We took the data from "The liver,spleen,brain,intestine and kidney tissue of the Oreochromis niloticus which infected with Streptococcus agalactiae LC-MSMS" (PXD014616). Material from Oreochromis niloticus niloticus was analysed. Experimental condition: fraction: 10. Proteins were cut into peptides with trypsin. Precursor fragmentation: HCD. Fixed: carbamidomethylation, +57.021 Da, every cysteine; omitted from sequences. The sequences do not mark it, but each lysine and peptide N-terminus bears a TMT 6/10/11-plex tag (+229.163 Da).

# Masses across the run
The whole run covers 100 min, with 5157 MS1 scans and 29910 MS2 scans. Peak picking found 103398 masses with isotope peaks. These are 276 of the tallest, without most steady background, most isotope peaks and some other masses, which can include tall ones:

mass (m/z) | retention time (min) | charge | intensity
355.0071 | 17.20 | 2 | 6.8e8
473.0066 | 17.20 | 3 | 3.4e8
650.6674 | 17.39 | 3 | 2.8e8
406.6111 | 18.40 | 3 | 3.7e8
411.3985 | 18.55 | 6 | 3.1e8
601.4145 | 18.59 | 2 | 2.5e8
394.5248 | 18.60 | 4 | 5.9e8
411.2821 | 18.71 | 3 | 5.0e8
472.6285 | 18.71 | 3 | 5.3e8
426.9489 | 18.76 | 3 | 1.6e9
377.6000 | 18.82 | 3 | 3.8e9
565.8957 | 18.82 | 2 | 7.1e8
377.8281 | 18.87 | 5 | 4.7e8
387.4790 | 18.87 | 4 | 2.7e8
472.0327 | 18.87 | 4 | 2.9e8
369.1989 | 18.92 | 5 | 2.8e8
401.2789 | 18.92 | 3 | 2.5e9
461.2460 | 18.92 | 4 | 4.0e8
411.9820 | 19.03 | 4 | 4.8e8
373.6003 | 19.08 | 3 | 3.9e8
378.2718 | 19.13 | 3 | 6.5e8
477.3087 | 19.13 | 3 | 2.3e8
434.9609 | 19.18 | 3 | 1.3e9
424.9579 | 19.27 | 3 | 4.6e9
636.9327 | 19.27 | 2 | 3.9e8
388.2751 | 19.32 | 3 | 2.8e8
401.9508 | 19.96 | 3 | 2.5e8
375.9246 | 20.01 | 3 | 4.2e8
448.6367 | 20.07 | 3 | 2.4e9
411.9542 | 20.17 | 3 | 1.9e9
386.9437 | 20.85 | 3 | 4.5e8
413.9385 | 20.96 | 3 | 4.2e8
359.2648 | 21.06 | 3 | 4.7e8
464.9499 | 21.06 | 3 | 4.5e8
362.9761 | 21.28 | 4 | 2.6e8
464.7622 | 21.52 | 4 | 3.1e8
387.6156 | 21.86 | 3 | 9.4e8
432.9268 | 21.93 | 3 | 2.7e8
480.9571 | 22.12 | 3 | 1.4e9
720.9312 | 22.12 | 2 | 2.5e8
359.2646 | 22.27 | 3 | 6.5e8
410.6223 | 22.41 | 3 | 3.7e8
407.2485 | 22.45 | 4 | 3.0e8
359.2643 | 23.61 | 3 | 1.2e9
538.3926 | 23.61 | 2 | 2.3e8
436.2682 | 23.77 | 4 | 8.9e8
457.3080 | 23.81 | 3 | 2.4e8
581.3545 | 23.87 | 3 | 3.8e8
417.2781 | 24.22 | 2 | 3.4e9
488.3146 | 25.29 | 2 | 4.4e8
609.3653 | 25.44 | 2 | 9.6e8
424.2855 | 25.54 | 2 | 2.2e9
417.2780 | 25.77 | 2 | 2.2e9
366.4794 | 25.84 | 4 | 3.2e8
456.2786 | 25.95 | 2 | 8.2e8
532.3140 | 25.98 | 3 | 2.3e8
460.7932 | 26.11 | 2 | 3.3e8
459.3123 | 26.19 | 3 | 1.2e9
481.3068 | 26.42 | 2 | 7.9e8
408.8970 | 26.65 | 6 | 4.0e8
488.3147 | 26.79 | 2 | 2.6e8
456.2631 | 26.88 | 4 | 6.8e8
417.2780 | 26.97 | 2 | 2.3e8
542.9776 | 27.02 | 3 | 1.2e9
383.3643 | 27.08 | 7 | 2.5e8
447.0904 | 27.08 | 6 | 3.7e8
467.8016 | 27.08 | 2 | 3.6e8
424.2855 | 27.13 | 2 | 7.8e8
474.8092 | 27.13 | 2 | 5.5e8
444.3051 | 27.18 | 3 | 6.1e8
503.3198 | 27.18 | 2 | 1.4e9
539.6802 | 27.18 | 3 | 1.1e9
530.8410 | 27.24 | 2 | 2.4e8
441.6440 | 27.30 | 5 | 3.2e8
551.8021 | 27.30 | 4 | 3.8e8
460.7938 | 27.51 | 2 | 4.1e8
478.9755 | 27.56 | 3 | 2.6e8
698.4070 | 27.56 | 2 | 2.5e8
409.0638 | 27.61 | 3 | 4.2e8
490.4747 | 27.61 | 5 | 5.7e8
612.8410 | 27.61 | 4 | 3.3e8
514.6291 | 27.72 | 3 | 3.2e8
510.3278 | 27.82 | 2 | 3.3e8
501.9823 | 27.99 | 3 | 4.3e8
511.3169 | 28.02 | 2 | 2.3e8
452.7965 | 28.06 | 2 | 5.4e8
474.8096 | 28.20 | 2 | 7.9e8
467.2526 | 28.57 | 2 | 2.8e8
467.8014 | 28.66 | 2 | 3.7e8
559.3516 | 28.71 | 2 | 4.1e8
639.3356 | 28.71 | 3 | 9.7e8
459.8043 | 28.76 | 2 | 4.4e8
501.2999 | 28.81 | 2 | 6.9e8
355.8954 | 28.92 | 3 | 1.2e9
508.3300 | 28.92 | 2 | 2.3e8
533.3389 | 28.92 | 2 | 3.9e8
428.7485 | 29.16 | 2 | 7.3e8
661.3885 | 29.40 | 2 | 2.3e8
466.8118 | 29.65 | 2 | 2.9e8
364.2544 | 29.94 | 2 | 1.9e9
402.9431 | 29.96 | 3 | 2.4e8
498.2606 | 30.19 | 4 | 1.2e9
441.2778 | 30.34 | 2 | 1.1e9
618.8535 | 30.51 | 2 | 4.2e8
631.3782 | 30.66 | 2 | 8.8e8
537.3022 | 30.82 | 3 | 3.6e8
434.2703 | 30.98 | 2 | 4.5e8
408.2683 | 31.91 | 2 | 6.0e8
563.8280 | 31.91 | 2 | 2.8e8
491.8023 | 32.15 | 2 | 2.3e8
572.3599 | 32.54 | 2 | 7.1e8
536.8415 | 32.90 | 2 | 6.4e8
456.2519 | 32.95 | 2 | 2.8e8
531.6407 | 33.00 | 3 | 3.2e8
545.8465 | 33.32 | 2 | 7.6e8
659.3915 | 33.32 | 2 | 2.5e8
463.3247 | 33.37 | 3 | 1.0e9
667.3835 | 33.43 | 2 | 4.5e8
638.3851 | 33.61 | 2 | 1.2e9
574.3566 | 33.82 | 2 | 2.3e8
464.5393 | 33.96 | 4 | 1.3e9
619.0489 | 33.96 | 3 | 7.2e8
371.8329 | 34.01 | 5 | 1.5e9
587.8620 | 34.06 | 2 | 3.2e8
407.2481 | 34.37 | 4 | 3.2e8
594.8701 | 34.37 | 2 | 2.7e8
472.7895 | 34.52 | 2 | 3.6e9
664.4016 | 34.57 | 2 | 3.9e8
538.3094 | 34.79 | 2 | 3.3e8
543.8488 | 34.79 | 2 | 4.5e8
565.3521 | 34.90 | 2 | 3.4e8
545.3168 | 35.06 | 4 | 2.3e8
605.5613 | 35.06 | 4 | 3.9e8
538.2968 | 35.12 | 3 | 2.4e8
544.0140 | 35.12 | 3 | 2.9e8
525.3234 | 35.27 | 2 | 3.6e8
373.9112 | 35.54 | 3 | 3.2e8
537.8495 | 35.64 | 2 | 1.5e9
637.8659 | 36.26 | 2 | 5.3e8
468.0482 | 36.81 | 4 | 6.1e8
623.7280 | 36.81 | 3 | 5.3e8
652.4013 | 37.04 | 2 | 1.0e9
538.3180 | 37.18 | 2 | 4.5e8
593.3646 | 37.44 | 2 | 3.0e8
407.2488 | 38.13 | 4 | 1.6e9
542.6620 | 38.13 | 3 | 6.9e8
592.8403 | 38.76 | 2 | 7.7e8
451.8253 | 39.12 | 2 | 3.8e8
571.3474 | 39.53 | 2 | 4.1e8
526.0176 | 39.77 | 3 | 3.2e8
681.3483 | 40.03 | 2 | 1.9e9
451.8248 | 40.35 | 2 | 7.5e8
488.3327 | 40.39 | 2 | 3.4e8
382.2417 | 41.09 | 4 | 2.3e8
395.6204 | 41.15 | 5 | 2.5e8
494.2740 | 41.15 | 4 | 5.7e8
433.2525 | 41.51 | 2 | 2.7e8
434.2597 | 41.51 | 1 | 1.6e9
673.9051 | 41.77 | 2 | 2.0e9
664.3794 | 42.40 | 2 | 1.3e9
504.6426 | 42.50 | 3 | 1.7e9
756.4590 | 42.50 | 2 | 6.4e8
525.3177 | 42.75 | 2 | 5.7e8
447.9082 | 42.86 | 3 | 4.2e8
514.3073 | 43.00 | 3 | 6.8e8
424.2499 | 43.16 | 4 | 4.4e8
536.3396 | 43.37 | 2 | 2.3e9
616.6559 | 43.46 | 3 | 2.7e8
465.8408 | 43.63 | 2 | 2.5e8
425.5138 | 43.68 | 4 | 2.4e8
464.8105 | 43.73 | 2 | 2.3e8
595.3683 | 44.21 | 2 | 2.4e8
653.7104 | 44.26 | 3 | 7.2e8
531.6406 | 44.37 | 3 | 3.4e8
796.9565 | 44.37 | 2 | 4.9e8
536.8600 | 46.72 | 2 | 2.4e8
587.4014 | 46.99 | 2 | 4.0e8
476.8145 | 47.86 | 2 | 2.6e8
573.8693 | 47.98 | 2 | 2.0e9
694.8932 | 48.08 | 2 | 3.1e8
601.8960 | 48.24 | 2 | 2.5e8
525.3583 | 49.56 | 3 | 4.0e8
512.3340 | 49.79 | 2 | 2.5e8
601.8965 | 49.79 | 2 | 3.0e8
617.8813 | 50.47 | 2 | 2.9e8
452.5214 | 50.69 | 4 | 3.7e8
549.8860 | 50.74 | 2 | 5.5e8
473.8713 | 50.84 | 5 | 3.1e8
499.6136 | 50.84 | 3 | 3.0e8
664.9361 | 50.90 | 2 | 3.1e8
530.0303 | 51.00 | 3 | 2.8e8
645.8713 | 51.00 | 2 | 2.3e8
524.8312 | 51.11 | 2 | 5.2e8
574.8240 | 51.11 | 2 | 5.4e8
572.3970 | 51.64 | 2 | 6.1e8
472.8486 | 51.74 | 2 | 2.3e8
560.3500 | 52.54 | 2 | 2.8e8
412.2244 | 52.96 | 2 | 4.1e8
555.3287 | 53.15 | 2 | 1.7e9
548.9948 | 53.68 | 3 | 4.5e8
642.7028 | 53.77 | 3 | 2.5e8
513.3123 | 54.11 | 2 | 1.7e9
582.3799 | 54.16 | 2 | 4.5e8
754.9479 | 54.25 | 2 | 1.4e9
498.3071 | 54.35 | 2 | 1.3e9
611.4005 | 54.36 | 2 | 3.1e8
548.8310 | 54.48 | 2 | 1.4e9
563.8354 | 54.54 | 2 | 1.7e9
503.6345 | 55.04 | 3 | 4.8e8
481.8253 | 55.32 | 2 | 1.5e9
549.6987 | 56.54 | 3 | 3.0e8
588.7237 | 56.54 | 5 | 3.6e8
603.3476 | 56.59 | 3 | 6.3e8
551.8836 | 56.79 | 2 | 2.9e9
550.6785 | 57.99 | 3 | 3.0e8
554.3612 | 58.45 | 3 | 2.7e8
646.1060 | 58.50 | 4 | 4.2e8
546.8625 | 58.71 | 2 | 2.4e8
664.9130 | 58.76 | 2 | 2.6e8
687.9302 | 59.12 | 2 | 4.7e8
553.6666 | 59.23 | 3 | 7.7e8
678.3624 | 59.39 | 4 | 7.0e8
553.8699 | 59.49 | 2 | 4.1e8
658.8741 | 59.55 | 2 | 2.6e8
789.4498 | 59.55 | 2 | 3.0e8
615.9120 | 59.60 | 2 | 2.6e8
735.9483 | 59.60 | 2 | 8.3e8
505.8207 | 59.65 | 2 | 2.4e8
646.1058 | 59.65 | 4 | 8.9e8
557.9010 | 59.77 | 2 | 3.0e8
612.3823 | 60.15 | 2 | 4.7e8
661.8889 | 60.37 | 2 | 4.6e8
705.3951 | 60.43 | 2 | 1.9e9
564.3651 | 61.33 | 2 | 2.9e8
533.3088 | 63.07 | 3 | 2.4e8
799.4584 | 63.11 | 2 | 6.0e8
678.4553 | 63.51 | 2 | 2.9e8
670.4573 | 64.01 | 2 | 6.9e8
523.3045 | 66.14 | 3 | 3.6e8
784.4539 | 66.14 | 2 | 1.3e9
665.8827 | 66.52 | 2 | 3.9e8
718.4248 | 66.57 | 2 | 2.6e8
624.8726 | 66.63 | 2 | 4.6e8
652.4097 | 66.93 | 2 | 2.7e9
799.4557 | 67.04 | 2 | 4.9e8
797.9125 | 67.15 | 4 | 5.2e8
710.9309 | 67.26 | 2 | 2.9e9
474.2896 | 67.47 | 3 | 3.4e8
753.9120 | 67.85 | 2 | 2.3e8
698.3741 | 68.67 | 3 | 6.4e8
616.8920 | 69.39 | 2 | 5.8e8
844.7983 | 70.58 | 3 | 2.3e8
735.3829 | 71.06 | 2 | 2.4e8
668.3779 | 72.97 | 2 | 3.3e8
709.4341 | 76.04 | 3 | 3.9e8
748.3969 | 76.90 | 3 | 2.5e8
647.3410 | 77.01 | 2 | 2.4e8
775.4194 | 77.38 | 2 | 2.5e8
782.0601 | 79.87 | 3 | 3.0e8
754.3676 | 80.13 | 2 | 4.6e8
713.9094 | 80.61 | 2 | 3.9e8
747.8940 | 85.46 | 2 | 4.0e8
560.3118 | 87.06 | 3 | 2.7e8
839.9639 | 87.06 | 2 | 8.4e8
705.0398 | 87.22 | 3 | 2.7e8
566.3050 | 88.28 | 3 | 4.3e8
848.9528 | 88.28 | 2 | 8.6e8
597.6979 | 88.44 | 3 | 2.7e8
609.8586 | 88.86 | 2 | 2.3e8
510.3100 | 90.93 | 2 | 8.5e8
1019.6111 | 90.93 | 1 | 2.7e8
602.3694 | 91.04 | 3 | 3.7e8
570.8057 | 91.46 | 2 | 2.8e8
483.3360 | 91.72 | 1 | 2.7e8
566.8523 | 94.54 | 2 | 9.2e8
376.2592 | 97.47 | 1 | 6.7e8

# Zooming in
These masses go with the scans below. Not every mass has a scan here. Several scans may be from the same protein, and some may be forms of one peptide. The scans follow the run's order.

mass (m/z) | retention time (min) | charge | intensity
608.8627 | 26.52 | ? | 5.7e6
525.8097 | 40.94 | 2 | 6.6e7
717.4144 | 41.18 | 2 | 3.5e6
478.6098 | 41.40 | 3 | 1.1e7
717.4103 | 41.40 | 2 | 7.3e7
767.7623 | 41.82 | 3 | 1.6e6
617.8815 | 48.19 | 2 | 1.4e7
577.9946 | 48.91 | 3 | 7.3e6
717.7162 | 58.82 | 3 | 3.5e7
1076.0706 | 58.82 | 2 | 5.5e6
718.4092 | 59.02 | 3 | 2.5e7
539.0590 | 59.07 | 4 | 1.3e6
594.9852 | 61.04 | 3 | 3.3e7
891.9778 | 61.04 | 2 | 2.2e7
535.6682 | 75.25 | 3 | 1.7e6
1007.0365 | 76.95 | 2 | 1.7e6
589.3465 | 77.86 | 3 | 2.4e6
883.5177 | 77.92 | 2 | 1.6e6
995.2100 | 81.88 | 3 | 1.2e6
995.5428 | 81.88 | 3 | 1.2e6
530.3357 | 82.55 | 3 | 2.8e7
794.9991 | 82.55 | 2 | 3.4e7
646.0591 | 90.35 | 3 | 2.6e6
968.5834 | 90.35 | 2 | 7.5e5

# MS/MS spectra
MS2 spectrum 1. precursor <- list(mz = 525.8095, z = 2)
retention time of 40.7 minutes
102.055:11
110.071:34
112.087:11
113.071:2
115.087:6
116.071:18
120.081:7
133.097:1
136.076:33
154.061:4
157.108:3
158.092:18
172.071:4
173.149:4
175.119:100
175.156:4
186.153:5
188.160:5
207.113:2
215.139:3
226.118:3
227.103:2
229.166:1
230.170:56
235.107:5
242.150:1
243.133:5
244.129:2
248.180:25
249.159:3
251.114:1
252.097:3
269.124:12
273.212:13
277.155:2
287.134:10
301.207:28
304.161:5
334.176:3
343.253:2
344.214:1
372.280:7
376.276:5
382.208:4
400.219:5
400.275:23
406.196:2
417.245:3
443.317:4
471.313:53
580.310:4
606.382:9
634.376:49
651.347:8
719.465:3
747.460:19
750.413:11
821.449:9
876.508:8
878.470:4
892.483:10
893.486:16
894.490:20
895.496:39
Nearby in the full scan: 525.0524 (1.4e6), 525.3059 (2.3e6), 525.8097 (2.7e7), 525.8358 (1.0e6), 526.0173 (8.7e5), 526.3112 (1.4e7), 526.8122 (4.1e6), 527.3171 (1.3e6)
Fragment ions: 175.119 y1 +R, 304.161 y2 +E, 417.245 y3 +L, 580.310 y4 +Y, 651.347 y5 +A, 750.413 y6 +V, 301.207 b1 +A, 400.275 b2 +V, 471.313 b3 +A, 634.376 b4 +Y, 747.460 b5 +L, 876.508 b6 +E, 157.108 y1-H2O, 158.092 y1-NH3, 287.134 y2-NH3, 400.219 y3-NH3, 273.212 a1, 372.280 a2, 443.317 a3, 606.382 a4, 719.465 a5, 207.113 int AY-CO, 215.139 int LE-CO, 235.107 int AY, 243.133 int LE, 249.159 int YL-CO, 277.155 int YL, 334.176 int VAY, 406.196 int YLE, 102.055 immonium E, 112.087 immonium R-NH3, 136.076 immonium Y, 230.170 cleaved tag
Best hit: AVAYLER (0.99)
From: Complement C3 (LOC100700974, A0A669BCM3)

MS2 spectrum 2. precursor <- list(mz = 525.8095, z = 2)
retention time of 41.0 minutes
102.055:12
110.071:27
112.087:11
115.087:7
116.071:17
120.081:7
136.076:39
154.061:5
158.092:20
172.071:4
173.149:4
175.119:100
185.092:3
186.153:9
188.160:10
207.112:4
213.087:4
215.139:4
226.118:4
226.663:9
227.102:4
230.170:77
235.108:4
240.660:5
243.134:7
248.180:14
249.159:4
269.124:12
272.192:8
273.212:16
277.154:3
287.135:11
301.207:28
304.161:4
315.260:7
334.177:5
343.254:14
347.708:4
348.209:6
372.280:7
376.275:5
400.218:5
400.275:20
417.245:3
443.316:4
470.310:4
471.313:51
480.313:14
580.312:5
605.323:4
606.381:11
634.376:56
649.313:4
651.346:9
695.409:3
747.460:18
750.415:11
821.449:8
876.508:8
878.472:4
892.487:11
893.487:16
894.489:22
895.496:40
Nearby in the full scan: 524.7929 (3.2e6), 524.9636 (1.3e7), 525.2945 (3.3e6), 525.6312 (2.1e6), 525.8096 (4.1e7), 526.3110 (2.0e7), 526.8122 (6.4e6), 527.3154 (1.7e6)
Same precursor as scan 1 and at about the same time. Recurring here: scan 1's b5, b6, y1, y2, y3, y4, y5 and y6.
Fragment ions: 175.119 y1 +R, 304.161 y2 +E, 417.245 y3 +L, 580.312 y4 +Y, 651.346 y5 +A, 750.415 y6 +V, 301.207 b1 +A, 400.275 b2 +V, 471.313 b3 +A, 634.376 b4 +Y, 747.460 b5 +L, 876.508 b6 +E, 158.092 y1-NH3, 287.135 y2-NH3, 400.218 y3-NH3, 273.212 a1, 372.280 a2, 443.316 a3, 606.381 a4, 207.112 int AY-CO, 215.139 int LE-CO, 235.108 int AY, 243.134 int LE, 249.159 int YL-CO, 277.154 int YL, 334.177 int VAY, 102.055 immonium E, 112.087 immonium R-NH3, 136.076 immonium Y, 230.170 cleaved tag
Best hit: AVAYLER (0.99)
From: Complement C3 (LOC100700974, A0A669BCM3)

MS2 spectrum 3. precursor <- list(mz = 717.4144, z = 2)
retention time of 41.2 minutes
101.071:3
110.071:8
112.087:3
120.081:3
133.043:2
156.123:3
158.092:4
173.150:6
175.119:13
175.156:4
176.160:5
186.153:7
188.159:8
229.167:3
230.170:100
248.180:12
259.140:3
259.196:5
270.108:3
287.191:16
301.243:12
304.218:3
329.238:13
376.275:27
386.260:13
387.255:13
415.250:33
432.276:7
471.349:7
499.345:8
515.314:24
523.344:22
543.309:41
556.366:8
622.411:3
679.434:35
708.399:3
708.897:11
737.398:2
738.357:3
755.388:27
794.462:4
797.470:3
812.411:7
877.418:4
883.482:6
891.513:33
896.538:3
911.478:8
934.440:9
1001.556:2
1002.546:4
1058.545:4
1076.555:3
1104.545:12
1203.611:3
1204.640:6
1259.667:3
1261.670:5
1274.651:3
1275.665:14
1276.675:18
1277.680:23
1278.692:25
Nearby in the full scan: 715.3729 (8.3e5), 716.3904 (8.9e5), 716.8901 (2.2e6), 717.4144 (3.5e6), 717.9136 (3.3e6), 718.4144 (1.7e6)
Fragment ions: 376.275 y1 +K, 523.344 y2 +F, 622.411 y3 +V, 679.434 y4 +G, 794.462 y5 +D, 891.513 y6 +P, 287.191 b1 +G, 415.250 b2 +Q, 543.309 b3 +Q, 755.388 b5 +PD, 812.411 b6 +G, 911.478 b7 +V, 1058.545 b8 +F, 1001.556 y7-H2O, 1002.546 y7-NH3, 738.357 b5-NH3, 259.196 a1, 387.255 a2, 515.314 a3, 883.482 a7, 708.399 p-H2O^2, 708.897 p-NH3^2, 270.108 int PDG, 101.071 immonium Q, 120.081 immonium F, 230.170 cleaved tag
Best hit: GQQPDGVFK (0.99)
From: Complement C3 (LOC100700974, A0A669BCM3)

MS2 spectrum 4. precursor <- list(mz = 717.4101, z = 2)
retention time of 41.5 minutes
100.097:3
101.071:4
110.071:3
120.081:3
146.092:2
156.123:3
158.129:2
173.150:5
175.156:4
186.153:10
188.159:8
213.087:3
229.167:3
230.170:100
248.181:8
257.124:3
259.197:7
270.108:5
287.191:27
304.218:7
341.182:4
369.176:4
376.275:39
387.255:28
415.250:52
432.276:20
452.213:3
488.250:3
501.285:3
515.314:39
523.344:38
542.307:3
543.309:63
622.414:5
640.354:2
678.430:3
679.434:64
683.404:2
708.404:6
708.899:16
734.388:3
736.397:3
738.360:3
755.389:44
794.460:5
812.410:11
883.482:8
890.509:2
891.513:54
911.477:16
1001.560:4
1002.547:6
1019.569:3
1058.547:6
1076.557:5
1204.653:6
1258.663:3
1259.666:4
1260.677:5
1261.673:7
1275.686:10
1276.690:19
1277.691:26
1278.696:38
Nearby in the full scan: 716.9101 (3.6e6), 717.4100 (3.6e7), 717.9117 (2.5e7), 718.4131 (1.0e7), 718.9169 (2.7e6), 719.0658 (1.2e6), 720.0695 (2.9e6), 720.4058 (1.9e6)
The same precursor as scan 3 and at about the same time. The peaks in common include that scan's b7, b8, y1, y2, y3, y4, y5 and y6.
Fragment ions: 376.275 y1 +K, 523.344 y2 +F, 622.414 y3 +V, 679.434 y4 +G, 794.460 y5 +D, 891.513 y6 +P, 1019.569 y7 +Q, 287.191 b1 +G, 415.250 b2 +Q, 543.309 b3 +Q, 755.389 b5 +PD, 812.410 b6 +G, 911.477 b7 +V, 1058.547 b8 +F, 1001.560 y7-H2O, 1002.547 y7-NH3, 501.285 y7-H2O^2, 738.360 b5-NH3, 259.197 a1, 387.255 a2, 515.314 a3, 883.482 a7, 708.404 p-H2O^2, 708.899 p-NH3^2, 213.087 int PD, 257.124 int QQ, 270.108 int PDG, 369.176 int PDGV, 101.071 immonium Q, 120.081 immonium F, 230.170 cleaved tag
Best hit: GQQPDGVFK (0.99)
From: Complement C3 (LOC100700974, A0A669BCM3)

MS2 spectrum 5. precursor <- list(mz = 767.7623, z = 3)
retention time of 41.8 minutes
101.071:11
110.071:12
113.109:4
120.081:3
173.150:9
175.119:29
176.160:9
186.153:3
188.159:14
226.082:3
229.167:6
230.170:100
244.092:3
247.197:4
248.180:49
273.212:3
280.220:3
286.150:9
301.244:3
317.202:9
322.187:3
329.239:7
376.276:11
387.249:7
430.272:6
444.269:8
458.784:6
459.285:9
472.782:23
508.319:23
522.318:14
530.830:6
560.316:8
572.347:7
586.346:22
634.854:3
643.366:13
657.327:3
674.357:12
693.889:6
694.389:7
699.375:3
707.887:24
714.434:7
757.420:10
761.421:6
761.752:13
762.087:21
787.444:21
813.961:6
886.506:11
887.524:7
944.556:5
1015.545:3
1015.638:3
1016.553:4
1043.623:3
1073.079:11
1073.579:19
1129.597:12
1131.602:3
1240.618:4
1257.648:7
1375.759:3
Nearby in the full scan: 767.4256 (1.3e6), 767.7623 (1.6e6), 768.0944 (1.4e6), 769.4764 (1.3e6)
Fragment ions: 175.119 y1 +R, 560.316 y5, 674.357 y6 +N, 787.444 y7 +L, 886.506 y8 +V, 1015.545 y9 +E, 1129.597 y10 +N, 1257.648 y11 +Q, 387.249 b3^2 +KGE, 887.524 b4 +N, 444.269 b4^2, 944.556 b5 +G, 472.782 b5^2, 1043.623 b6 +V, 522.318 b6^2, 586.346 b7^2 +Q, 643.366 b8^2 +N, 707.887 b9^2 +E, 757.420 b10^2 +V, 813.961 b11^2 +L, 286.150 y2-NH3, 657.327 y6-NH3, 1240.618 y11-NH3, 634.854 b8-NH3^2, 699.375 b9-NH3^2, 761.421 p-H2O^3, 761.752 p-NH3^3, 226.082 int EN-H2O, 244.092 int EN, 101.071 immonium Q, 230.170 cleaved tag, 762.087 p-NH3^3 isotope, 1016.553 y9 isotope
Best hit: KGENGVQNEVLNSGIQR picked at isotope +1 (0.99)
From: Complement C3 (LOC100700974, A0A669BCM3)

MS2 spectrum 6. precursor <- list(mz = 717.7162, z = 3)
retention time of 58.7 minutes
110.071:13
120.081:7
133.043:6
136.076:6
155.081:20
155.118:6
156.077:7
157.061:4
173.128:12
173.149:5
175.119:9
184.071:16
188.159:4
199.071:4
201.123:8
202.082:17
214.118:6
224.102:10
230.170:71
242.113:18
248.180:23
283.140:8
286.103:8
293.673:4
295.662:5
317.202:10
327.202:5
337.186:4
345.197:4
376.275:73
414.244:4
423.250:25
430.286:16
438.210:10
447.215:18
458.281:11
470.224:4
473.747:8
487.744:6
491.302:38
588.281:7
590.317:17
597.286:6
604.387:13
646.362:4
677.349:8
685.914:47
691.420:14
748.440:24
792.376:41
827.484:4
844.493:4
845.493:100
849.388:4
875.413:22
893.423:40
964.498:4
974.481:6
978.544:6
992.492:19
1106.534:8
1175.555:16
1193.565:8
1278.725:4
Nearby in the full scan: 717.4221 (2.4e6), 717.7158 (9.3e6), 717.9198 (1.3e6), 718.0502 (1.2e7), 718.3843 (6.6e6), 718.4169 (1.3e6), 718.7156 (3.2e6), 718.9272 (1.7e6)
Fragment ions: 376.275 y1 +K, 491.302 y2 +D, 604.387 y3 +I, 691.420 y4 +S, 748.440 y5 +G, 845.493 y6 +P, 423.250 y6^2, 317.202 b1 +S, 430.286 b2 +I, 590.317 b3 +C, 677.349 b4 +S, 792.376 b5 +D, 893.423 b6 +T, 992.492 b7 +V, 1106.534 b8 +N, 1193.565 b9 +S, 827.484 y6-H2O, 414.244 y6-H2O^2, 875.413 b6-H2O, 974.481 b7-H2O, 1175.555 b9-H2O, 964.498 a7, 155.081 int PG, 173.128 int TV-CO, 184.071 int NS-H2O, 201.123 int TV, 202.082 int NS, 214.118 int VN, 224.102 int PGS-H2O, 242.113 int PGS, 470.224 int PGSID, 133.043 immonium C(cam), 230.170 cleaved tag
Best hit: SICSDTVNSLPGSIDK (0.99)
From: Complement C3 (LOC100700974, A0A669BCM3)

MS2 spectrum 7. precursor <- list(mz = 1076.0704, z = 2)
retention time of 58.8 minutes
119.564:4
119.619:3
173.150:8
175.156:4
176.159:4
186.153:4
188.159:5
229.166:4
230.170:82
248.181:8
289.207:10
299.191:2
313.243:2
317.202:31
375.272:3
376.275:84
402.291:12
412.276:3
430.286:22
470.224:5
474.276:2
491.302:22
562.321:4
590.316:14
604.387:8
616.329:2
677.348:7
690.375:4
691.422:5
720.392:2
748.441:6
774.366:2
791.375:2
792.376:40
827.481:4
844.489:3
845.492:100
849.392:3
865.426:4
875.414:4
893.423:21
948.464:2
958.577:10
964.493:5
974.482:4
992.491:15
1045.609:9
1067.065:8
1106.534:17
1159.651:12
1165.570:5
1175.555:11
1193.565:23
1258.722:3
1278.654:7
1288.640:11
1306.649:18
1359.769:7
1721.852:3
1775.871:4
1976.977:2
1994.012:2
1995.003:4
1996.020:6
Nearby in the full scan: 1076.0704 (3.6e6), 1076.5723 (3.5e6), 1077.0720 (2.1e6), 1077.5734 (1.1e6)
Same neutral mass as scan 6, in a different charge state and at about the same time. Shared peaks include that scan's b8, b9, y1, y2, y3, y4, y5 and y6.
Fragment ions: 376.275 y1 +K, 491.302 y2 +D, 604.387 y3 +I, 691.422 y4 +S, 748.441 y5 +G, 845.492 y6 +P, 958.577 y7 +L, 1045.609 y8 +S, 1159.651 y9 +N, 1258.722 y10 +V, 1359.769 y11 +T, 1721.852 y14 +CSD, 317.202 b1 +S, 430.286 b2 +I, 590.316 b3 +C, 677.348 b4 +S, 792.376 b5 +D, 893.423 b6 +T, 992.491 b7 +V, 1106.534 b8 +N, 1193.565 b9 +S, 1306.649 b10 +L, 1775.871 b15, 474.276 y2-NH3, 827.481 y6-H2O, 412.276 b2-H2O, 774.366 b5-H2O, 875.414 b6-H2O, 974.482 b7-H2O, 1175.555 b9-H2O, 1288.640 b10-H2O, 289.207 a1, 402.291 a2, 562.321 a3, 865.426 a6, 964.493 a7, 1165.570 a9, 1278.654 a10, 1067.065 p-H2O^2, 470.224 int PGSID, 230.170 cleaved tag
Best hit: SICSDTVNSLPGSIDK (0.99)
From: Complement C3 (LOC100700974, A0A669BCM3)

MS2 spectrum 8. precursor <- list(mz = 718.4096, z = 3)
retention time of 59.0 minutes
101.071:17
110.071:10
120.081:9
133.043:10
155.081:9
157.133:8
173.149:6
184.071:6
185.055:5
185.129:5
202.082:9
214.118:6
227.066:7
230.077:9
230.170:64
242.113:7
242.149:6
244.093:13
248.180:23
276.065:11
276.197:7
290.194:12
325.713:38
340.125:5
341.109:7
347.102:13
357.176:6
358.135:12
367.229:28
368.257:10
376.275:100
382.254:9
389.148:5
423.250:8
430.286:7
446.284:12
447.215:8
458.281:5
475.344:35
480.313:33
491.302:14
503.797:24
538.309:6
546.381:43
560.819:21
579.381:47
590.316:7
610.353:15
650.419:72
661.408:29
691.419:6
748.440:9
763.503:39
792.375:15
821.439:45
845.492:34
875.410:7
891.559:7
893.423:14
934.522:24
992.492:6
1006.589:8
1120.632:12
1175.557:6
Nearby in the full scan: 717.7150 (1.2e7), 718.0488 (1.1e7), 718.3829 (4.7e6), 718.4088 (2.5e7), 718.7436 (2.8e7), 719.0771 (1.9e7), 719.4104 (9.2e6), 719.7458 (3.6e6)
Fragment ions: 376.275 y1 +K, 475.344 y2 +V, 546.381 y3 +A, 661.408 y4 +D, 821.439 y5 +C, 934.522 y6 +I, 367.229 b1 +H, 480.313 b2 +L, 579.381 b3 +V, 290.194 b3^2, 650.419 b4 +A, 325.713 b4^2, 763.503 b5 +I, 382.254 b5^2, 891.559 b6 +Q, 446.284 b6^2, 1006.589 b7 +D, 503.797 b7^2, 1120.632 b8 +N, 560.819 b8^2, 610.353 b9^2 +V, 157.133 int AI-CO, 185.129 int AI, 202.082 int DN-CO, 214.118 int NV, 230.077 int DN, 242.149 int IQ, 244.093 int QD, 276.065 int CD, 347.102 int CDA, 357.176 int IQD, 358.135 int QDN, 389.148 int ICD, 101.071 immonium Q, 110.071 immonium H, 133.043 immonium C(cam), 230.170 cleaved tag
Best hit: HLVAIQDNVICDAVK (0.99)
From: Complement C3 (LOC100700974, A0A669BCM3)

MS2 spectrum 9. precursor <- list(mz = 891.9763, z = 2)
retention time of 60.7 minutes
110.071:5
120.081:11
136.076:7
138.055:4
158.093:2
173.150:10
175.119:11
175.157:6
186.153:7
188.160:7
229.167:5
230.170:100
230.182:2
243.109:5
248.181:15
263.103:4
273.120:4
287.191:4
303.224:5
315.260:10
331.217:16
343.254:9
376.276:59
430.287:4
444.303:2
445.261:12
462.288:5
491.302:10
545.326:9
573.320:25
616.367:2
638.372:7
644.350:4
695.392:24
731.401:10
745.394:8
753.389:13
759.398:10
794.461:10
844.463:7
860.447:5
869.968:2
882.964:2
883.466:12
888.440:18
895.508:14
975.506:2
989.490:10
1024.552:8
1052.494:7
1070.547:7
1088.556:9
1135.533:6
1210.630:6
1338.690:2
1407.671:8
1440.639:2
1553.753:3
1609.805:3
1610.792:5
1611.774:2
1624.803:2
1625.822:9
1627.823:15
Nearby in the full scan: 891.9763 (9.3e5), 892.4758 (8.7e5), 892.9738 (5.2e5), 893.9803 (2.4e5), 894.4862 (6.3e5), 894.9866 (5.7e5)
Fragment ions: 376.276 y1 +K, 491.302 y2 +D, 638.372 y3 +F, 695.392 y4 +G, 794.461 y5 +V, 895.508 y6 +T, 1024.552 y7 +E, 1210.630 y8 +W, 1338.690 y9 +Q, 331.217 b1 +T, 445.261 b2 +N, 573.320 b3 +Q, 759.398 b4 +W, 888.440 b5 +E, 989.490 b6 +T, 1088.556 b7 +V, 1407.671 b10 +GFD, 1070.547 b7-H2O, 303.224 a1, 545.326 a3, 731.401 a4, 860.447 a5, 882.964 p-H2O^2, 883.466 p-NH3^2, 243.109 int NQ, 263.103 int FD, 120.081 immonium F, 230.170 cleaved tag
Best hit: TNQWETVGFDK (0.99)
From: Complement C3 (LOC100700974, A0A669BCM3)

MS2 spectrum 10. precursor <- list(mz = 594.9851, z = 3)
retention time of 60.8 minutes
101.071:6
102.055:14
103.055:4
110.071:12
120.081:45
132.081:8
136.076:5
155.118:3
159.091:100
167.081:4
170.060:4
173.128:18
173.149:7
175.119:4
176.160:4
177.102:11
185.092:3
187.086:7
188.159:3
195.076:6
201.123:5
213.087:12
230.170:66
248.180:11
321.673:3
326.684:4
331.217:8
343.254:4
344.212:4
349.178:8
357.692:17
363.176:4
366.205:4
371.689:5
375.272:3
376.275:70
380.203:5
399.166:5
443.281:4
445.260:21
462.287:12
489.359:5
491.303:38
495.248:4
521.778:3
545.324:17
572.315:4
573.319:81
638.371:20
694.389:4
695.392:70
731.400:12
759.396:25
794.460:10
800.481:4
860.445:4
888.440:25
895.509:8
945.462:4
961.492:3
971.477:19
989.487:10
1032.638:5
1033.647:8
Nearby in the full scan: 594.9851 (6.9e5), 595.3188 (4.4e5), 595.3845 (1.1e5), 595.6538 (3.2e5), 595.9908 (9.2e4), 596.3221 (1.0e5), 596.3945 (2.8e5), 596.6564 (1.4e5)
The same neutral mass as scan 9, at another charge and at about the same time. Recurring here: scan 9's b5, b6, y1, y2, y3, y4, y5 and y6.
Fragment ions: 376.275 y1 +K, 491.303 y2 +D, 638.371 y3 +F, 695.392 y4 +G, 794.460 y5 +V, 895.509 y6 +T, 331.217 b1 +T, 445.260 b2 +N, 573.319 b3 +Q, 759.396 b4 +W, 888.440 b5 +E, 989.487 b6 +T, 971.477 b6-H2O, 545.324 a3, 731.400 a4, 860.445 a5, 961.492 a6, 173.128 int TV-CO, 201.123 int TV, 101.071 immonium Q, 102.055 immonium E, 120.081 immonium F, 159.091 immonium W, 230.170 cleaved tag
Best hit: TNQWETVGFDK (0.99)
From: Complement C3 (LOC100700974, A0A669BCM3)

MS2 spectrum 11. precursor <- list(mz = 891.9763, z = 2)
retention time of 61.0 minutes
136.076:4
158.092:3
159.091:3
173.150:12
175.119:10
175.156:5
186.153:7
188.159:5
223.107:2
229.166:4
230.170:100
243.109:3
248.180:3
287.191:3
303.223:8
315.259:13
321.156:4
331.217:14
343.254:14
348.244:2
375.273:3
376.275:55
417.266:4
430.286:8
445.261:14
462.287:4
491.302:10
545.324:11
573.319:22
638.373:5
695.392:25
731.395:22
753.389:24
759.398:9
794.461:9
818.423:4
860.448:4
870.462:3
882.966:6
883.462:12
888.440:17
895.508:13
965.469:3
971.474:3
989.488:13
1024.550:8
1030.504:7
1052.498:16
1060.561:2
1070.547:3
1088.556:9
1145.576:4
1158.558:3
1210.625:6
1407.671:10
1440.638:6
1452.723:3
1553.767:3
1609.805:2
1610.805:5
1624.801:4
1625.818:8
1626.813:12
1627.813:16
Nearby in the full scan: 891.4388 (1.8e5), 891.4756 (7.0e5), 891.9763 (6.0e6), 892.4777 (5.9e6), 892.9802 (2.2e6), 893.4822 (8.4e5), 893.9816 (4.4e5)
The same precursor as scan 9 and at about the same time. Recurring here: that scan's y1, y2, y3, y4, y5, y6, y7 and y8.
Fragment ions: 376.275 y1 +K, 491.302 y2 +D, 638.373 y3 +F, 695.392 y4 +G, 794.461 y5 +V, 895.508 y6 +T, 1024.550 y7 +E, 1210.625 y8 +W, 1452.723 y10 +NQ, 331.217 b1 +T, 445.261 b2 +N, 573.319 b3 +Q, 759.398 b4 +W, 888.440 b5 +E, 989.488 b6 +T, 1088.556 b7 +V, 1145.576 b8 +G, 1407.671 b10 +FD, 971.474 b6-H2O, 1070.547 b7-H2O, 303.223 a1, 417.266 a2, 545.324 a3, 860.448 a5, 1060.561 a7, 882.966 p-H2O^2, 883.462 p-NH3^2, 243.109 int NQ, 159.091 immonium W, 230.170 cleaved tag
Best hit: TNQWETVGFDK (0.99)
From: Complement C3 (LOC100700974, A0A669BCM3)

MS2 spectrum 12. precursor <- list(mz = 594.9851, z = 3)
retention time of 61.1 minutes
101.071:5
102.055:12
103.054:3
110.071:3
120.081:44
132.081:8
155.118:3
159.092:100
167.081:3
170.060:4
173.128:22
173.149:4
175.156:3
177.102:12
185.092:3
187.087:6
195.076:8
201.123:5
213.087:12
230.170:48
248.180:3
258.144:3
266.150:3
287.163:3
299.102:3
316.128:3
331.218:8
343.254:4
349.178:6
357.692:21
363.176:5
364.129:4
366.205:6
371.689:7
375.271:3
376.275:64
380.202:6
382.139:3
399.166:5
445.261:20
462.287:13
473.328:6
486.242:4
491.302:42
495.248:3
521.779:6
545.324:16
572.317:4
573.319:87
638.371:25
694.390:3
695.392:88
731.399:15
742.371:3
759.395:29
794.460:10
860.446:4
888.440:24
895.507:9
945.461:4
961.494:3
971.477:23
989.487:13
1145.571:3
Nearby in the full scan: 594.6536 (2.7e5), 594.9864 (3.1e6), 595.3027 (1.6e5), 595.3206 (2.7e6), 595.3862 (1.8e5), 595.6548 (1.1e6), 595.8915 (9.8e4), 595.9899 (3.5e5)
The same precursor as scan 10 and at about the same time. Shared peaks include that scan's b5, b6, y1, y2, y3, y4, y5 and y6.
Fragment ions: 376.275 y1 +K, 491.302 y2 +D, 638.371 y3 +F, 695.392 y4 +G, 794.460 y5 +V, 895.507 y6 +T, 331.218 b1 +T, 445.261 b2 +N, 573.319 b3 +Q, 759.395 b4 +W, 888.440 b5 +E, 989.487 b6 +T, 1145.571 b8 +VG, 742.371 b4-NH3, 971.477 b6-H2O, 545.324 a3, 731.399 a4, 860.446 a5, 961.494 a6, 173.128 int TV-CO, 201.123 int TV, 258.144 int TVG, 316.128 int WE, 101.071 immonium Q, 102.055 immonium E, 120.081 immonium F, 159.092 immonium W, 230.170 cleaved tag
Best hit: TNQWETVGFDK (0.99)
From: Complement C3 (LOC100700974, A0A669BCM3)

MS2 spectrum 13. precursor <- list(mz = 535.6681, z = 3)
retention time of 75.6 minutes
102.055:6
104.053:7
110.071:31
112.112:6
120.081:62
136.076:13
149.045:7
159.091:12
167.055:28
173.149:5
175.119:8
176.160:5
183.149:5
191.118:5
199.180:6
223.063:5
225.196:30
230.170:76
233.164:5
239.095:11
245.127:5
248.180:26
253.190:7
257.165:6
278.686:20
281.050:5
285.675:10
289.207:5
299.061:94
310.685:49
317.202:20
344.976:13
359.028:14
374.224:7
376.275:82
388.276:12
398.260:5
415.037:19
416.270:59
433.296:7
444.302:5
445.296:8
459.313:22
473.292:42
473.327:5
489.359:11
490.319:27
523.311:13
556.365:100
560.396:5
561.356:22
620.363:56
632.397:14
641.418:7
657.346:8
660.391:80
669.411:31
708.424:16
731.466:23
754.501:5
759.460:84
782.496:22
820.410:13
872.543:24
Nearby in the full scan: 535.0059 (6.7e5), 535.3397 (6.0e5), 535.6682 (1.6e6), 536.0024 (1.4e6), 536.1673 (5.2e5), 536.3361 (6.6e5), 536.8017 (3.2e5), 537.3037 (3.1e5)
Fragment ions: 376.275 y1 +K, 523.311 y2 +M(+15.99), 620.363 y3 +P, 310.685 y3^2, 317.202 b1 +S, 416.270 b2 +V, 660.391 b4 +PF, 759.460 b5 +V, 872.543 b6 +I, 459.313 y2-CH4SO, 556.365 y3-CH4SO, 278.686 y3-CH4SO^2, 398.260 b2-H2O, 289.207 a1, 388.276 a2, 632.397 a4, 731.466 a5, 104.053 immonium M, 120.081 immonium F, 230.170 cleaved tag
Best hit: SVPFVIIPM(+15.99)K (0.99)
From: Complement C3 (LOC100700974, A0A669BCM3)

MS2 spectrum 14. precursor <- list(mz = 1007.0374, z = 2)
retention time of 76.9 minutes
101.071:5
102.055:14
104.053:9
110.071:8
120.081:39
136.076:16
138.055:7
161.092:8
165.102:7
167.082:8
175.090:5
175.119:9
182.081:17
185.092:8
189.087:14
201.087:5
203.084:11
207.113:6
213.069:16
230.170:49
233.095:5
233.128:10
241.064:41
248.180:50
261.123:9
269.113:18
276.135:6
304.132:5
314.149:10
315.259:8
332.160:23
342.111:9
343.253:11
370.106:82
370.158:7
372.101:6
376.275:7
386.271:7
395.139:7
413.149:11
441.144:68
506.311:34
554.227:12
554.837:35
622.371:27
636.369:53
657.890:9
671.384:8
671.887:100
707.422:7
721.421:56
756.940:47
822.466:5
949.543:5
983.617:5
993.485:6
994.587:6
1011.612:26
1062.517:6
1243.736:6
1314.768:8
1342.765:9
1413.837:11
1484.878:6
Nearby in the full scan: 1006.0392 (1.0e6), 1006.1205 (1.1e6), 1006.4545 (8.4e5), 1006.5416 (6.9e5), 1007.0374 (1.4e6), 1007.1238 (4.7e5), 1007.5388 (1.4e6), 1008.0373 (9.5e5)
Fragment ions: 182.081 y1 +Y, 269.113 y2 +S, 370.158 y3 +T, 386.271 b1 +R, 1011.612 b7, 554.837 b8^2 +P, 636.369 b9^2 +Y, 1342.765 b10 +A, 671.887 b10^2, 721.421 b11^2 +V, 756.940 b12^2 +A, 822.466 b13^2 +M, 554.227 y5-H2O, 994.587 b7-NH3, 983.617 a7, 1314.768 a10, 304.132 int AMT, 332.160 int PYA, 104.053 immonium M, 136.076 immonium Y, 230.170 cleaved tag
Best hit: RLPSLTNPYAVAMTSY (0.99)
From: Complement C3 (LOC100700974, A0A669BCM3)

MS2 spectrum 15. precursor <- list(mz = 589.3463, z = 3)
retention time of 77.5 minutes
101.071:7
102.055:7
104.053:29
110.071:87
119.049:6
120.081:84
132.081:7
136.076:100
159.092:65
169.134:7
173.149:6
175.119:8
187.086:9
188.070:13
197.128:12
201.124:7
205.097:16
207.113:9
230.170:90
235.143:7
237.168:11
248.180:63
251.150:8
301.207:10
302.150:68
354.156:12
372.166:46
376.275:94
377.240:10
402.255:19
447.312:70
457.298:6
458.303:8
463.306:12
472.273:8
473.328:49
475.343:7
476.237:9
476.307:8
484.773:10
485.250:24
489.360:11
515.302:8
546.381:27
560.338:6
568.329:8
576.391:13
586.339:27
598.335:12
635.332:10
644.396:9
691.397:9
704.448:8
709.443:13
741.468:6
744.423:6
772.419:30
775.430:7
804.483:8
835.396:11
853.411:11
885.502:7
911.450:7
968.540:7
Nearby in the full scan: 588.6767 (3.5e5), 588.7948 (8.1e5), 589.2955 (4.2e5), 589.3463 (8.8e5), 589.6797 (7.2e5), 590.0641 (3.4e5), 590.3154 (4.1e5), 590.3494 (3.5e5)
Fragment ions: 376.275 y1 +K, 447.312 y2 +A, 546.381 y3 +V, 709.443 y4 +Y, 586.339 b4, 772.419 b5 +W, 885.502 b6 +L, 568.329 b4-H2O, 968.540 b7-H2O, 457.298 a3, 744.423 a5, 136.076 immonium Y, 159.092 immonium W, 230.170 cleaved tag
Best hit: PASTWLTAYVAK (0.99)
From: Complement C3 (LOC100700974, A0A669BCM3)

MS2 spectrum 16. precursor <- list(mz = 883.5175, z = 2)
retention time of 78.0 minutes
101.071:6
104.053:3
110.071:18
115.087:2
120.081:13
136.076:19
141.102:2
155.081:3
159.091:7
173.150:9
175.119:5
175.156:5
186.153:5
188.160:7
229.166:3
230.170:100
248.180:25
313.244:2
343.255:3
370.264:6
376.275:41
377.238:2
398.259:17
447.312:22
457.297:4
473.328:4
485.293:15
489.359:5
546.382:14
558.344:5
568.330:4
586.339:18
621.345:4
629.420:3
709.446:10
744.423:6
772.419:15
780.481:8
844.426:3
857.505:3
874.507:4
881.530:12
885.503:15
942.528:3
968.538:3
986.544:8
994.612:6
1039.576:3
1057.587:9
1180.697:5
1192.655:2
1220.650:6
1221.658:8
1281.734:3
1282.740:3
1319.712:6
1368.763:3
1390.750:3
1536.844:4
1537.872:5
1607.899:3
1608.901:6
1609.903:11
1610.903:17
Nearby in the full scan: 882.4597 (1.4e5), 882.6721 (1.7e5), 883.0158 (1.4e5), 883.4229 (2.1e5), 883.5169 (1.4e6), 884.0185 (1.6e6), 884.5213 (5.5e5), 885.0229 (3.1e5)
Same neutral mass as scan 15, in a different charge state. The peaks in common include scan 15's b4, b5, b6, y1, y2, y3 and y4.
Fragment ions: 376.275 y1 +K, 447.312 y2 +A, 546.382 y3 +V, 709.446 y4 +Y, 780.481 y5 +A, 881.530 y6 +T, 994.612 y7 +L, 1180.697 y8 +W, 1281.734 y9 +T, 1368.763 y10 +S, 398.259 b2 +PA, 485.293 b3 +S, 586.339 b4 +T, 772.419 b5 +W, 885.503 b6 +L, 986.544 b7 +T, 1057.587 b8 +A, 1220.650 b9 +Y, 1319.712 b10 +V, 1390.750 b11 +A, 568.330 b4-H2O, 968.538 b7-H2O, 1039.576 b8-H2O, 370.264 a2, 457.297 a3, 558.344 a4, 744.423 a5, 857.505 a6, 1192.655 a9, 874.507 p-H2O^2, 136.076 immonium Y, 159.091 immonium W, 230.170 cleaved tag, 1221.658 b9 isotope, 1282.740 y9 isotope
Best hit: PASTWLTAYVAK (0.99)
From: Complement C3 (LOC100700974, A0A669BCM3)

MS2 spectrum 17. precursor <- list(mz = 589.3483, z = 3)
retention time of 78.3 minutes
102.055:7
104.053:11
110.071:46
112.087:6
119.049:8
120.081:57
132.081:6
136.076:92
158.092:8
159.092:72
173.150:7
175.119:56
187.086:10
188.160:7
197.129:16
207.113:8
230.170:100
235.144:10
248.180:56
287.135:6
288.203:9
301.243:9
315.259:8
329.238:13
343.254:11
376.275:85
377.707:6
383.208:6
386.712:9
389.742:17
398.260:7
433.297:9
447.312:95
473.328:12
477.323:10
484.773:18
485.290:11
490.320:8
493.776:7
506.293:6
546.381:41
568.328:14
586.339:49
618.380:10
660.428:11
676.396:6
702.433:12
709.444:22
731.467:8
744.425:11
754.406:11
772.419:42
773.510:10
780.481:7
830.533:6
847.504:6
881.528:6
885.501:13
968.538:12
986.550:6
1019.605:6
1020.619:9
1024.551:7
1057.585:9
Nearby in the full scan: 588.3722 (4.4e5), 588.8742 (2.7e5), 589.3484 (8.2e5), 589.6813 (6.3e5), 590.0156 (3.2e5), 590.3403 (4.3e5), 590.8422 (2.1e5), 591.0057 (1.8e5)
The same neutral mass as scan 16, in a different charge state and at about the same time. Shared peaks include scan 16's b7, b8, y1, y2, y3, y4, y5 and y6.
Fragment ions: 376.275 y1 +K, 447.312 y2 +A, 546.381 y3 +V, 709.444 y4 +Y, 780.481 y5 +A, 881.528 y6 +T, 398.260 b2 +PA, 485.290 b3 +S, 586.339 b4 +T, 772.419 b5 +W, 885.501 b6 +L, 986.550 b7 +T, 1057.585 b8 +A, 568.328 b4-H2O, 754.406 b5-H2O, 968.538 b7-H2O, 744.425 a5, 136.076 immonium Y, 159.092 immonium W, 230.170 cleaved tag
Best hit: PASTWLTAYVAK (0.99)
From: Complement C3 (LOC100700974, A0A669BCM3)

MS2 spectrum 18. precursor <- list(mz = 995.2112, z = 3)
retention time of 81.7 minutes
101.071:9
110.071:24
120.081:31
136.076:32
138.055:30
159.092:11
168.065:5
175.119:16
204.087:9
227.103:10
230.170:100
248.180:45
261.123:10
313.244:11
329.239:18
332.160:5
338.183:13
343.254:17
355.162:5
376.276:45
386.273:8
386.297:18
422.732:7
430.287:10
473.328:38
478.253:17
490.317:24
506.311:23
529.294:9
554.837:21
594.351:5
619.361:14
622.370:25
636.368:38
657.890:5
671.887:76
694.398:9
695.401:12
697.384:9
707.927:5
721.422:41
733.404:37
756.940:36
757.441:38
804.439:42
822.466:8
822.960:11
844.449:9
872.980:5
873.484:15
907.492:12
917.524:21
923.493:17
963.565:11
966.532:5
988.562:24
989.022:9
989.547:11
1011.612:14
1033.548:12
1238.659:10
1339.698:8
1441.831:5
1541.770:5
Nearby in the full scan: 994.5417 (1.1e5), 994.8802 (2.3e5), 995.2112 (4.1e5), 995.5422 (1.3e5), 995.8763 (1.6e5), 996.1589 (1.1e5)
Fragment ions: 376.276 y1 +K, 490.317 y2 +N, 619.361 y3 +E, 733.404 y4 +N, 804.439 y5 +A, 917.524 y6 +L, 988.562 y7 +A, 1238.659 y9 +SY, 1339.698 y10 +T, 1541.770 y12 +AM, 386.273 b1 +R, 1011.612 b7, 506.311 b7^2, 554.837 b8^2 +P, 636.368 b9^2 +Y, 671.887 b10^2 +A, 1441.831 b11 +V, 721.422 b11^2, 756.940 b12^2 +A, 822.466 b13^2 +M, 872.980 b14^2 +T, 1033.548 b17^2 +SYA, 907.492 b15-H2O^2, 989.022 b16-H2O^2, 261.123 int PY, 332.160 int PYA, 136.076 immonium Y, 230.170 cleaved tag, 757.441 b12^2 isotope, 873.484 b14^2 isotope
Best hit: RLPSLTNPYAVAMTSYALANENK picked at isotope +1 (0.99)
From: Complement C3 (LOC100700974, A0A669BCM3)

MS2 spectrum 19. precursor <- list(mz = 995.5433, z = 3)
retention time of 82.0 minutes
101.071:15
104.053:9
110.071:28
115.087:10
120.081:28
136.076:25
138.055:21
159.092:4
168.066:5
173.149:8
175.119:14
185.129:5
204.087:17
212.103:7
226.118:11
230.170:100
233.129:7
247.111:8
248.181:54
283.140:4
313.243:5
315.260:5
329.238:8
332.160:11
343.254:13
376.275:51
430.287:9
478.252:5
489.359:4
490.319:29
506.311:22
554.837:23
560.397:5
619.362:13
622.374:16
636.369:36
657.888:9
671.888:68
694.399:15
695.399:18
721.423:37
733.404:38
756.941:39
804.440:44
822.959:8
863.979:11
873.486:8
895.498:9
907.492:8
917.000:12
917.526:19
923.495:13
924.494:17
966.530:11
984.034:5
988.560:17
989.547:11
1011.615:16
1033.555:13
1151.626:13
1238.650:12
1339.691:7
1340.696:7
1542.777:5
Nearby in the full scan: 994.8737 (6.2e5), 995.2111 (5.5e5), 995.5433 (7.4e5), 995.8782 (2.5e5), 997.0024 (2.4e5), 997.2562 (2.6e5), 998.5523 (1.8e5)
Fragment ions: 376.275 y1 +K, 490.319 y2 +N, 619.362 y3 +E, 733.404 y4 +N, 804.440 y5 +A, 917.526 y6 +L, 988.560 y7 +A, 1151.626 y8 +Y, 1238.650 y9 +S, 1011.615 b7, 506.311 b7^2, 554.837 b8^2 +P, 636.369 b9^2 +Y, 671.888 b10^2 +A, 721.423 b11^2 +V, 756.941 b12^2 +A, 1033.555 b17^2, 863.979 b14-H2O^2, 907.492 b15-H2O^2, 185.129 int AL, 212.103 int NP, 332.160 int PYA, 104.053 immonium M, 136.076 immonium Y, 230.170 cleaved tag
Best hit: RLPSLTNPYAVAMTSYALANENK picked at isotope +2 (0.98)
From: Complement C3 (LOC100700974, A0A669BCM3)

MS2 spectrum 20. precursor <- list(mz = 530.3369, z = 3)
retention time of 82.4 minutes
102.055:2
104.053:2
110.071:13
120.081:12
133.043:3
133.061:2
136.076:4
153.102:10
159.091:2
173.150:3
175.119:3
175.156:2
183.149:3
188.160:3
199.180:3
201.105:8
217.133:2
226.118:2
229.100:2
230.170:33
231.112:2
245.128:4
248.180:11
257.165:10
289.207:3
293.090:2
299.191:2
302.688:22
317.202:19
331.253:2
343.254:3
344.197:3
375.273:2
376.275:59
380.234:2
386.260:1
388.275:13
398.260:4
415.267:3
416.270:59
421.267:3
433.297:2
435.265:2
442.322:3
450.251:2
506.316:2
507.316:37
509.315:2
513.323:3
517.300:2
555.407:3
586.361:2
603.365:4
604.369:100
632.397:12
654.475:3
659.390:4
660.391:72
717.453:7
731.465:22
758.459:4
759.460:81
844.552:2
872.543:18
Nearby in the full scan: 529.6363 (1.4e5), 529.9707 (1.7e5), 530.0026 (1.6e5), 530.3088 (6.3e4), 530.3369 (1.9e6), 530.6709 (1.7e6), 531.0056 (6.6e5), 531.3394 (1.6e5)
Relative to scan 13, the neutral mass is about 15.99 Da lighter. Shared peaks include scan 13's b1, b2, b4, b5, b6 and y1. Shifted by that mass, divided by the ion's charge: that scan's y2 to 507.316, y3 to 604.369, y3^2 to 302.688.
Fragment ions: 376.275 y1 +K, 507.316 y2 +M, 604.369 y3 +P, 302.688 y3^2, 717.453 y4 +I, 317.202 b1 +S, 416.270 b2 +V, 513.323 b3 +P, 660.391 b4 +F, 759.460 b5 +V, 872.543 b6 +I, 586.361 y3-H2O, 398.260 b2-H2O, 289.207 a1, 388.275 a2, 632.397 a4, 731.465 a5, 844.552 a6, 201.105 int PM-CO, 217.133 int PF-CO, 229.100 int PM, 245.128 int PF, 344.197 int VPF, 104.053 immonium M, 120.081 immonium F, 230.170 cleaved tag
Best hit: SVPFVIIPMK (0.99)
From: Complement C3 (LOC100700974, A0A669BCM3)

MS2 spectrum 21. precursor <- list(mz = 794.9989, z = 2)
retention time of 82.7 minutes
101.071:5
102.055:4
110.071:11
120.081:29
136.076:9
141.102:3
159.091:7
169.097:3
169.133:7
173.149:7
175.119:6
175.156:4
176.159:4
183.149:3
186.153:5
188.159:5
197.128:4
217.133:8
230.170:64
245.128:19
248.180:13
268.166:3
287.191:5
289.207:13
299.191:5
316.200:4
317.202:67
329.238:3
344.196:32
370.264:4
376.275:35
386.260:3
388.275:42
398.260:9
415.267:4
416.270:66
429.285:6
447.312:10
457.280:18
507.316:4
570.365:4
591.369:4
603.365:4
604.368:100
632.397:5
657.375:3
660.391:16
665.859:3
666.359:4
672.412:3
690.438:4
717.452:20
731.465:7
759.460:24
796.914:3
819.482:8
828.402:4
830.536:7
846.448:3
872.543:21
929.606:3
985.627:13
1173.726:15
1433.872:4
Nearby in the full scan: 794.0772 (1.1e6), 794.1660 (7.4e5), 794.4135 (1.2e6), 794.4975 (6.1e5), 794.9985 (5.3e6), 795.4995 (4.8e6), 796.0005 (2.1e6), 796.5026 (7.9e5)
The same neutral mass as scan 20, at another charge and at about the same time. Recurring here: that scan's b2, b4, b5, b6, y1, y2, y3 and y4.
Fragment ions: 376.275 y1 +K, 507.316 y2 +M, 604.368 y3 +P, 717.452 y4 +I, 830.536 y5 +I, 929.606 y6 +V, 1173.726 y8 +PF, 317.202 b1 +S, 416.270 b2 +V, 660.391 b4 +PF, 759.460 b5 +V, 872.543 b6 +I, 985.627 b7 +I, 398.260 b2-H2O, 289.207 a1, 388.275 a2, 632.397 a4, 731.465 a5, 169.133 int VP-CO, 197.128 int VP, 217.133 int PF-CO, 245.128 int PF, 344.196 int VPF, 457.280 int PFVI, 570.365 int PFVII, 120.081 immonium F, 230.170 cleaved tag
Best hit: SVPFVIIPMK (0.99)
From: Complement C3 (LOC100700974, A0A669BCM3)

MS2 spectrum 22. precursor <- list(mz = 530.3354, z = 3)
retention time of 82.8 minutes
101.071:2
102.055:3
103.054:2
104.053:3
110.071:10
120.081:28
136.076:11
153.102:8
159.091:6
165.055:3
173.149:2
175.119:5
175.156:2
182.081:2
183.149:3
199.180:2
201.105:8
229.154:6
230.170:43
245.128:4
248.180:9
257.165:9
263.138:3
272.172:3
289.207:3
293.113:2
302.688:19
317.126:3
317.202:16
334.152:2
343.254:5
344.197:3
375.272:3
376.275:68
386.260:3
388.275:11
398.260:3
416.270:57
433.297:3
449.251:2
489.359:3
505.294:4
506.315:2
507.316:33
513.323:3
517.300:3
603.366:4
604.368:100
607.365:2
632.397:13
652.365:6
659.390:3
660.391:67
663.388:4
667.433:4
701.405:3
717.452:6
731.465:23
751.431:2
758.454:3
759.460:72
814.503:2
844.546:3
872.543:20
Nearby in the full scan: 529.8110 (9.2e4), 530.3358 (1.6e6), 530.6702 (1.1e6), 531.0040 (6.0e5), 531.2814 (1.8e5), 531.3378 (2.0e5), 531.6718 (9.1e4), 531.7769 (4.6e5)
The same neutral mass as scan 21, in a different charge state and at about the same time. Shared peaks include that scan's b2, b4, b5, b6, y1, y2, y3 and y4.
Fragment ions: 376.275 y1 +K, 507.316 y2 +M, 604.368 y3 +P, 302.688 y3^2, 717.452 y4 +I, 317.202 b1 +S, 416.270 b2 +V, 513.323 b3 +P, 660.391 b4 +F, 759.460 b5 +V, 872.543 b6 +I, 398.260 b2-H2O, 289.207 a1, 388.275 a2, 632.397 a4, 731.465 a5, 844.546 a6, 245.128 int PF, 344.197 int VPF, 104.053 immonium M, 120.081 immonium F, 230.170 cleaved tag
Best hit: SVPFVIIPMK (0.99)
From: Complement C3 (LOC100700974, A0A669BCM3)

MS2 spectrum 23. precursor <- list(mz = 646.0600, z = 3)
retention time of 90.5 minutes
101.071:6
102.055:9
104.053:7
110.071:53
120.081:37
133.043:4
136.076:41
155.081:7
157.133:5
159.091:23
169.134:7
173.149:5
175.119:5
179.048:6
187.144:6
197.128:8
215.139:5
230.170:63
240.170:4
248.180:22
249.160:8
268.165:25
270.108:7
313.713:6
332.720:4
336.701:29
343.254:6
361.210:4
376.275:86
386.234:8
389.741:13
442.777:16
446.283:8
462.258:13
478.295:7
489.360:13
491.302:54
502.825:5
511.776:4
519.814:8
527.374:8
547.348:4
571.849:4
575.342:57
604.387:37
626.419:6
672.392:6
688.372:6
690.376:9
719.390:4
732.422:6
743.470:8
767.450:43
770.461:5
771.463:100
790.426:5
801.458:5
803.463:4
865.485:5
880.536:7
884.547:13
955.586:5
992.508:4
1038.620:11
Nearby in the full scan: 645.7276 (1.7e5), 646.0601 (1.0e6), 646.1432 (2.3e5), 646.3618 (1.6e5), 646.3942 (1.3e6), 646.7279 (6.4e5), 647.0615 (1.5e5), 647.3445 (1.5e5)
Fragment ions: 376.275 y1 +K, 491.302 y2 +D, 604.387 y3 +L, 767.450 y4 +Y, 880.536 y5 +L, 361.210 b1 +M, 462.258 b2 +T, 575.342 b3 +L, 672.392 b4 +P, 771.463 b5 +V, 884.547 b6 +I, 955.586 b7 +A, 1038.620 b8-H2O, 547.348 a3, 743.470 a5, 169.134 int PV-CO, 187.144 int TL-CO, 197.128 int PV, 215.139 int TL, 104.053 immonium M, 136.076 immonium Y, 230.170 cleaved tag
Best hit: MTLPVIATLYLDK (0.99)
From: Complement C3 (LOC100700974, A0A669BCM3)

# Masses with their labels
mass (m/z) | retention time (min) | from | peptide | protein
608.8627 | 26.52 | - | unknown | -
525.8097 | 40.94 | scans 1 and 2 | AVAYLER | Complement C3 (A0A669BCM3)
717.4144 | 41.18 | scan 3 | GQQPDGVFK | Complement C3 (A0A669BCM3)
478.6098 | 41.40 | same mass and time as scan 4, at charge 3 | GQQPDGVFK | Complement C3 (A0A669BCM3)
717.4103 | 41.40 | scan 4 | GQQPDGVFK | Complement C3 (A0A669BCM3)
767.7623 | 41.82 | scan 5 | KGENGVQNEVLNSGIQR picked at isotope +1 | Complement C3 (A0A669BCM3)
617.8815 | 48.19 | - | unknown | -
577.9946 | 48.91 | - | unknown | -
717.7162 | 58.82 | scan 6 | SICSDTVNSLPGSIDK | Complement C3 (A0A669BCM3)
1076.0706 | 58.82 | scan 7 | SICSDTVNSLPGSIDK | Complement C3 (A0A669BCM3)
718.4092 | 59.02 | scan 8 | HLVAIQDNVICDAVK | Complement C3 (A0A669BCM3)
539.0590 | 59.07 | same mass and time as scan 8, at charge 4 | HLVAIQDNVICDAVK | Complement C3 (A0A669BCM3)
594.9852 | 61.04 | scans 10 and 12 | TNQWETVGFDK | Complement C3 (A0A669BCM3)
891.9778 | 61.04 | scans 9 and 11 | TNQWETVGFDK | Complement C3 (A0A669BCM3)
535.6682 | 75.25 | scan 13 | SVPFVIIPM(+15.99)K | Complement C3 (A0A669BCM3)
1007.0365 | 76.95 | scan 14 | RLPSLTNPYAVAMTSY | Complement C3 (A0A669BCM3)
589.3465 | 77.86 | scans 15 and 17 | PASTWLTAYVAK | Complement C3 (A0A669BCM3)
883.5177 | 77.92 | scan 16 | PASTWLTAYVAK | Complement C3 (A0A669BCM3)
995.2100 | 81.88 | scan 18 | RLPSLTNPYAVAMTSYALANENK picked at isotope +1 | Complement C3 (A0A669BCM3)
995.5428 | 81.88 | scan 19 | RLPSLTNPYAVAMTSYALANENK picked at isotope +2 | Complement C3 (A0A669BCM3)
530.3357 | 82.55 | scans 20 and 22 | SVPFVIIPMK | Complement C3 (A0A669BCM3)
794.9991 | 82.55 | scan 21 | SVPFVIIPMK | Complement C3 (A0A669BCM3)
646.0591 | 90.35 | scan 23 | MTLPVIATLYLDK | Complement C3 (A0A669BCM3)
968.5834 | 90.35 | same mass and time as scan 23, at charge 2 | MTLPVIATLYLDK | Complement C3 (A0A669BCM3)

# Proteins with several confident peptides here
- Scans 1, 2, 3, 4, 5, 6, 7, 8, 9, 10, 11, 12, 13, 14, 15, 16, 17, 18, 19, 20, 21, 22 and 23: 11 peptides of Complement C3 (LOC100700974, A0A669BCM3). These scans cover residues 887-896, 943-959, 1011-1034, 1066-1077, 1084-1098, 1104-1112 and 1148-1193 of its 1655 residues.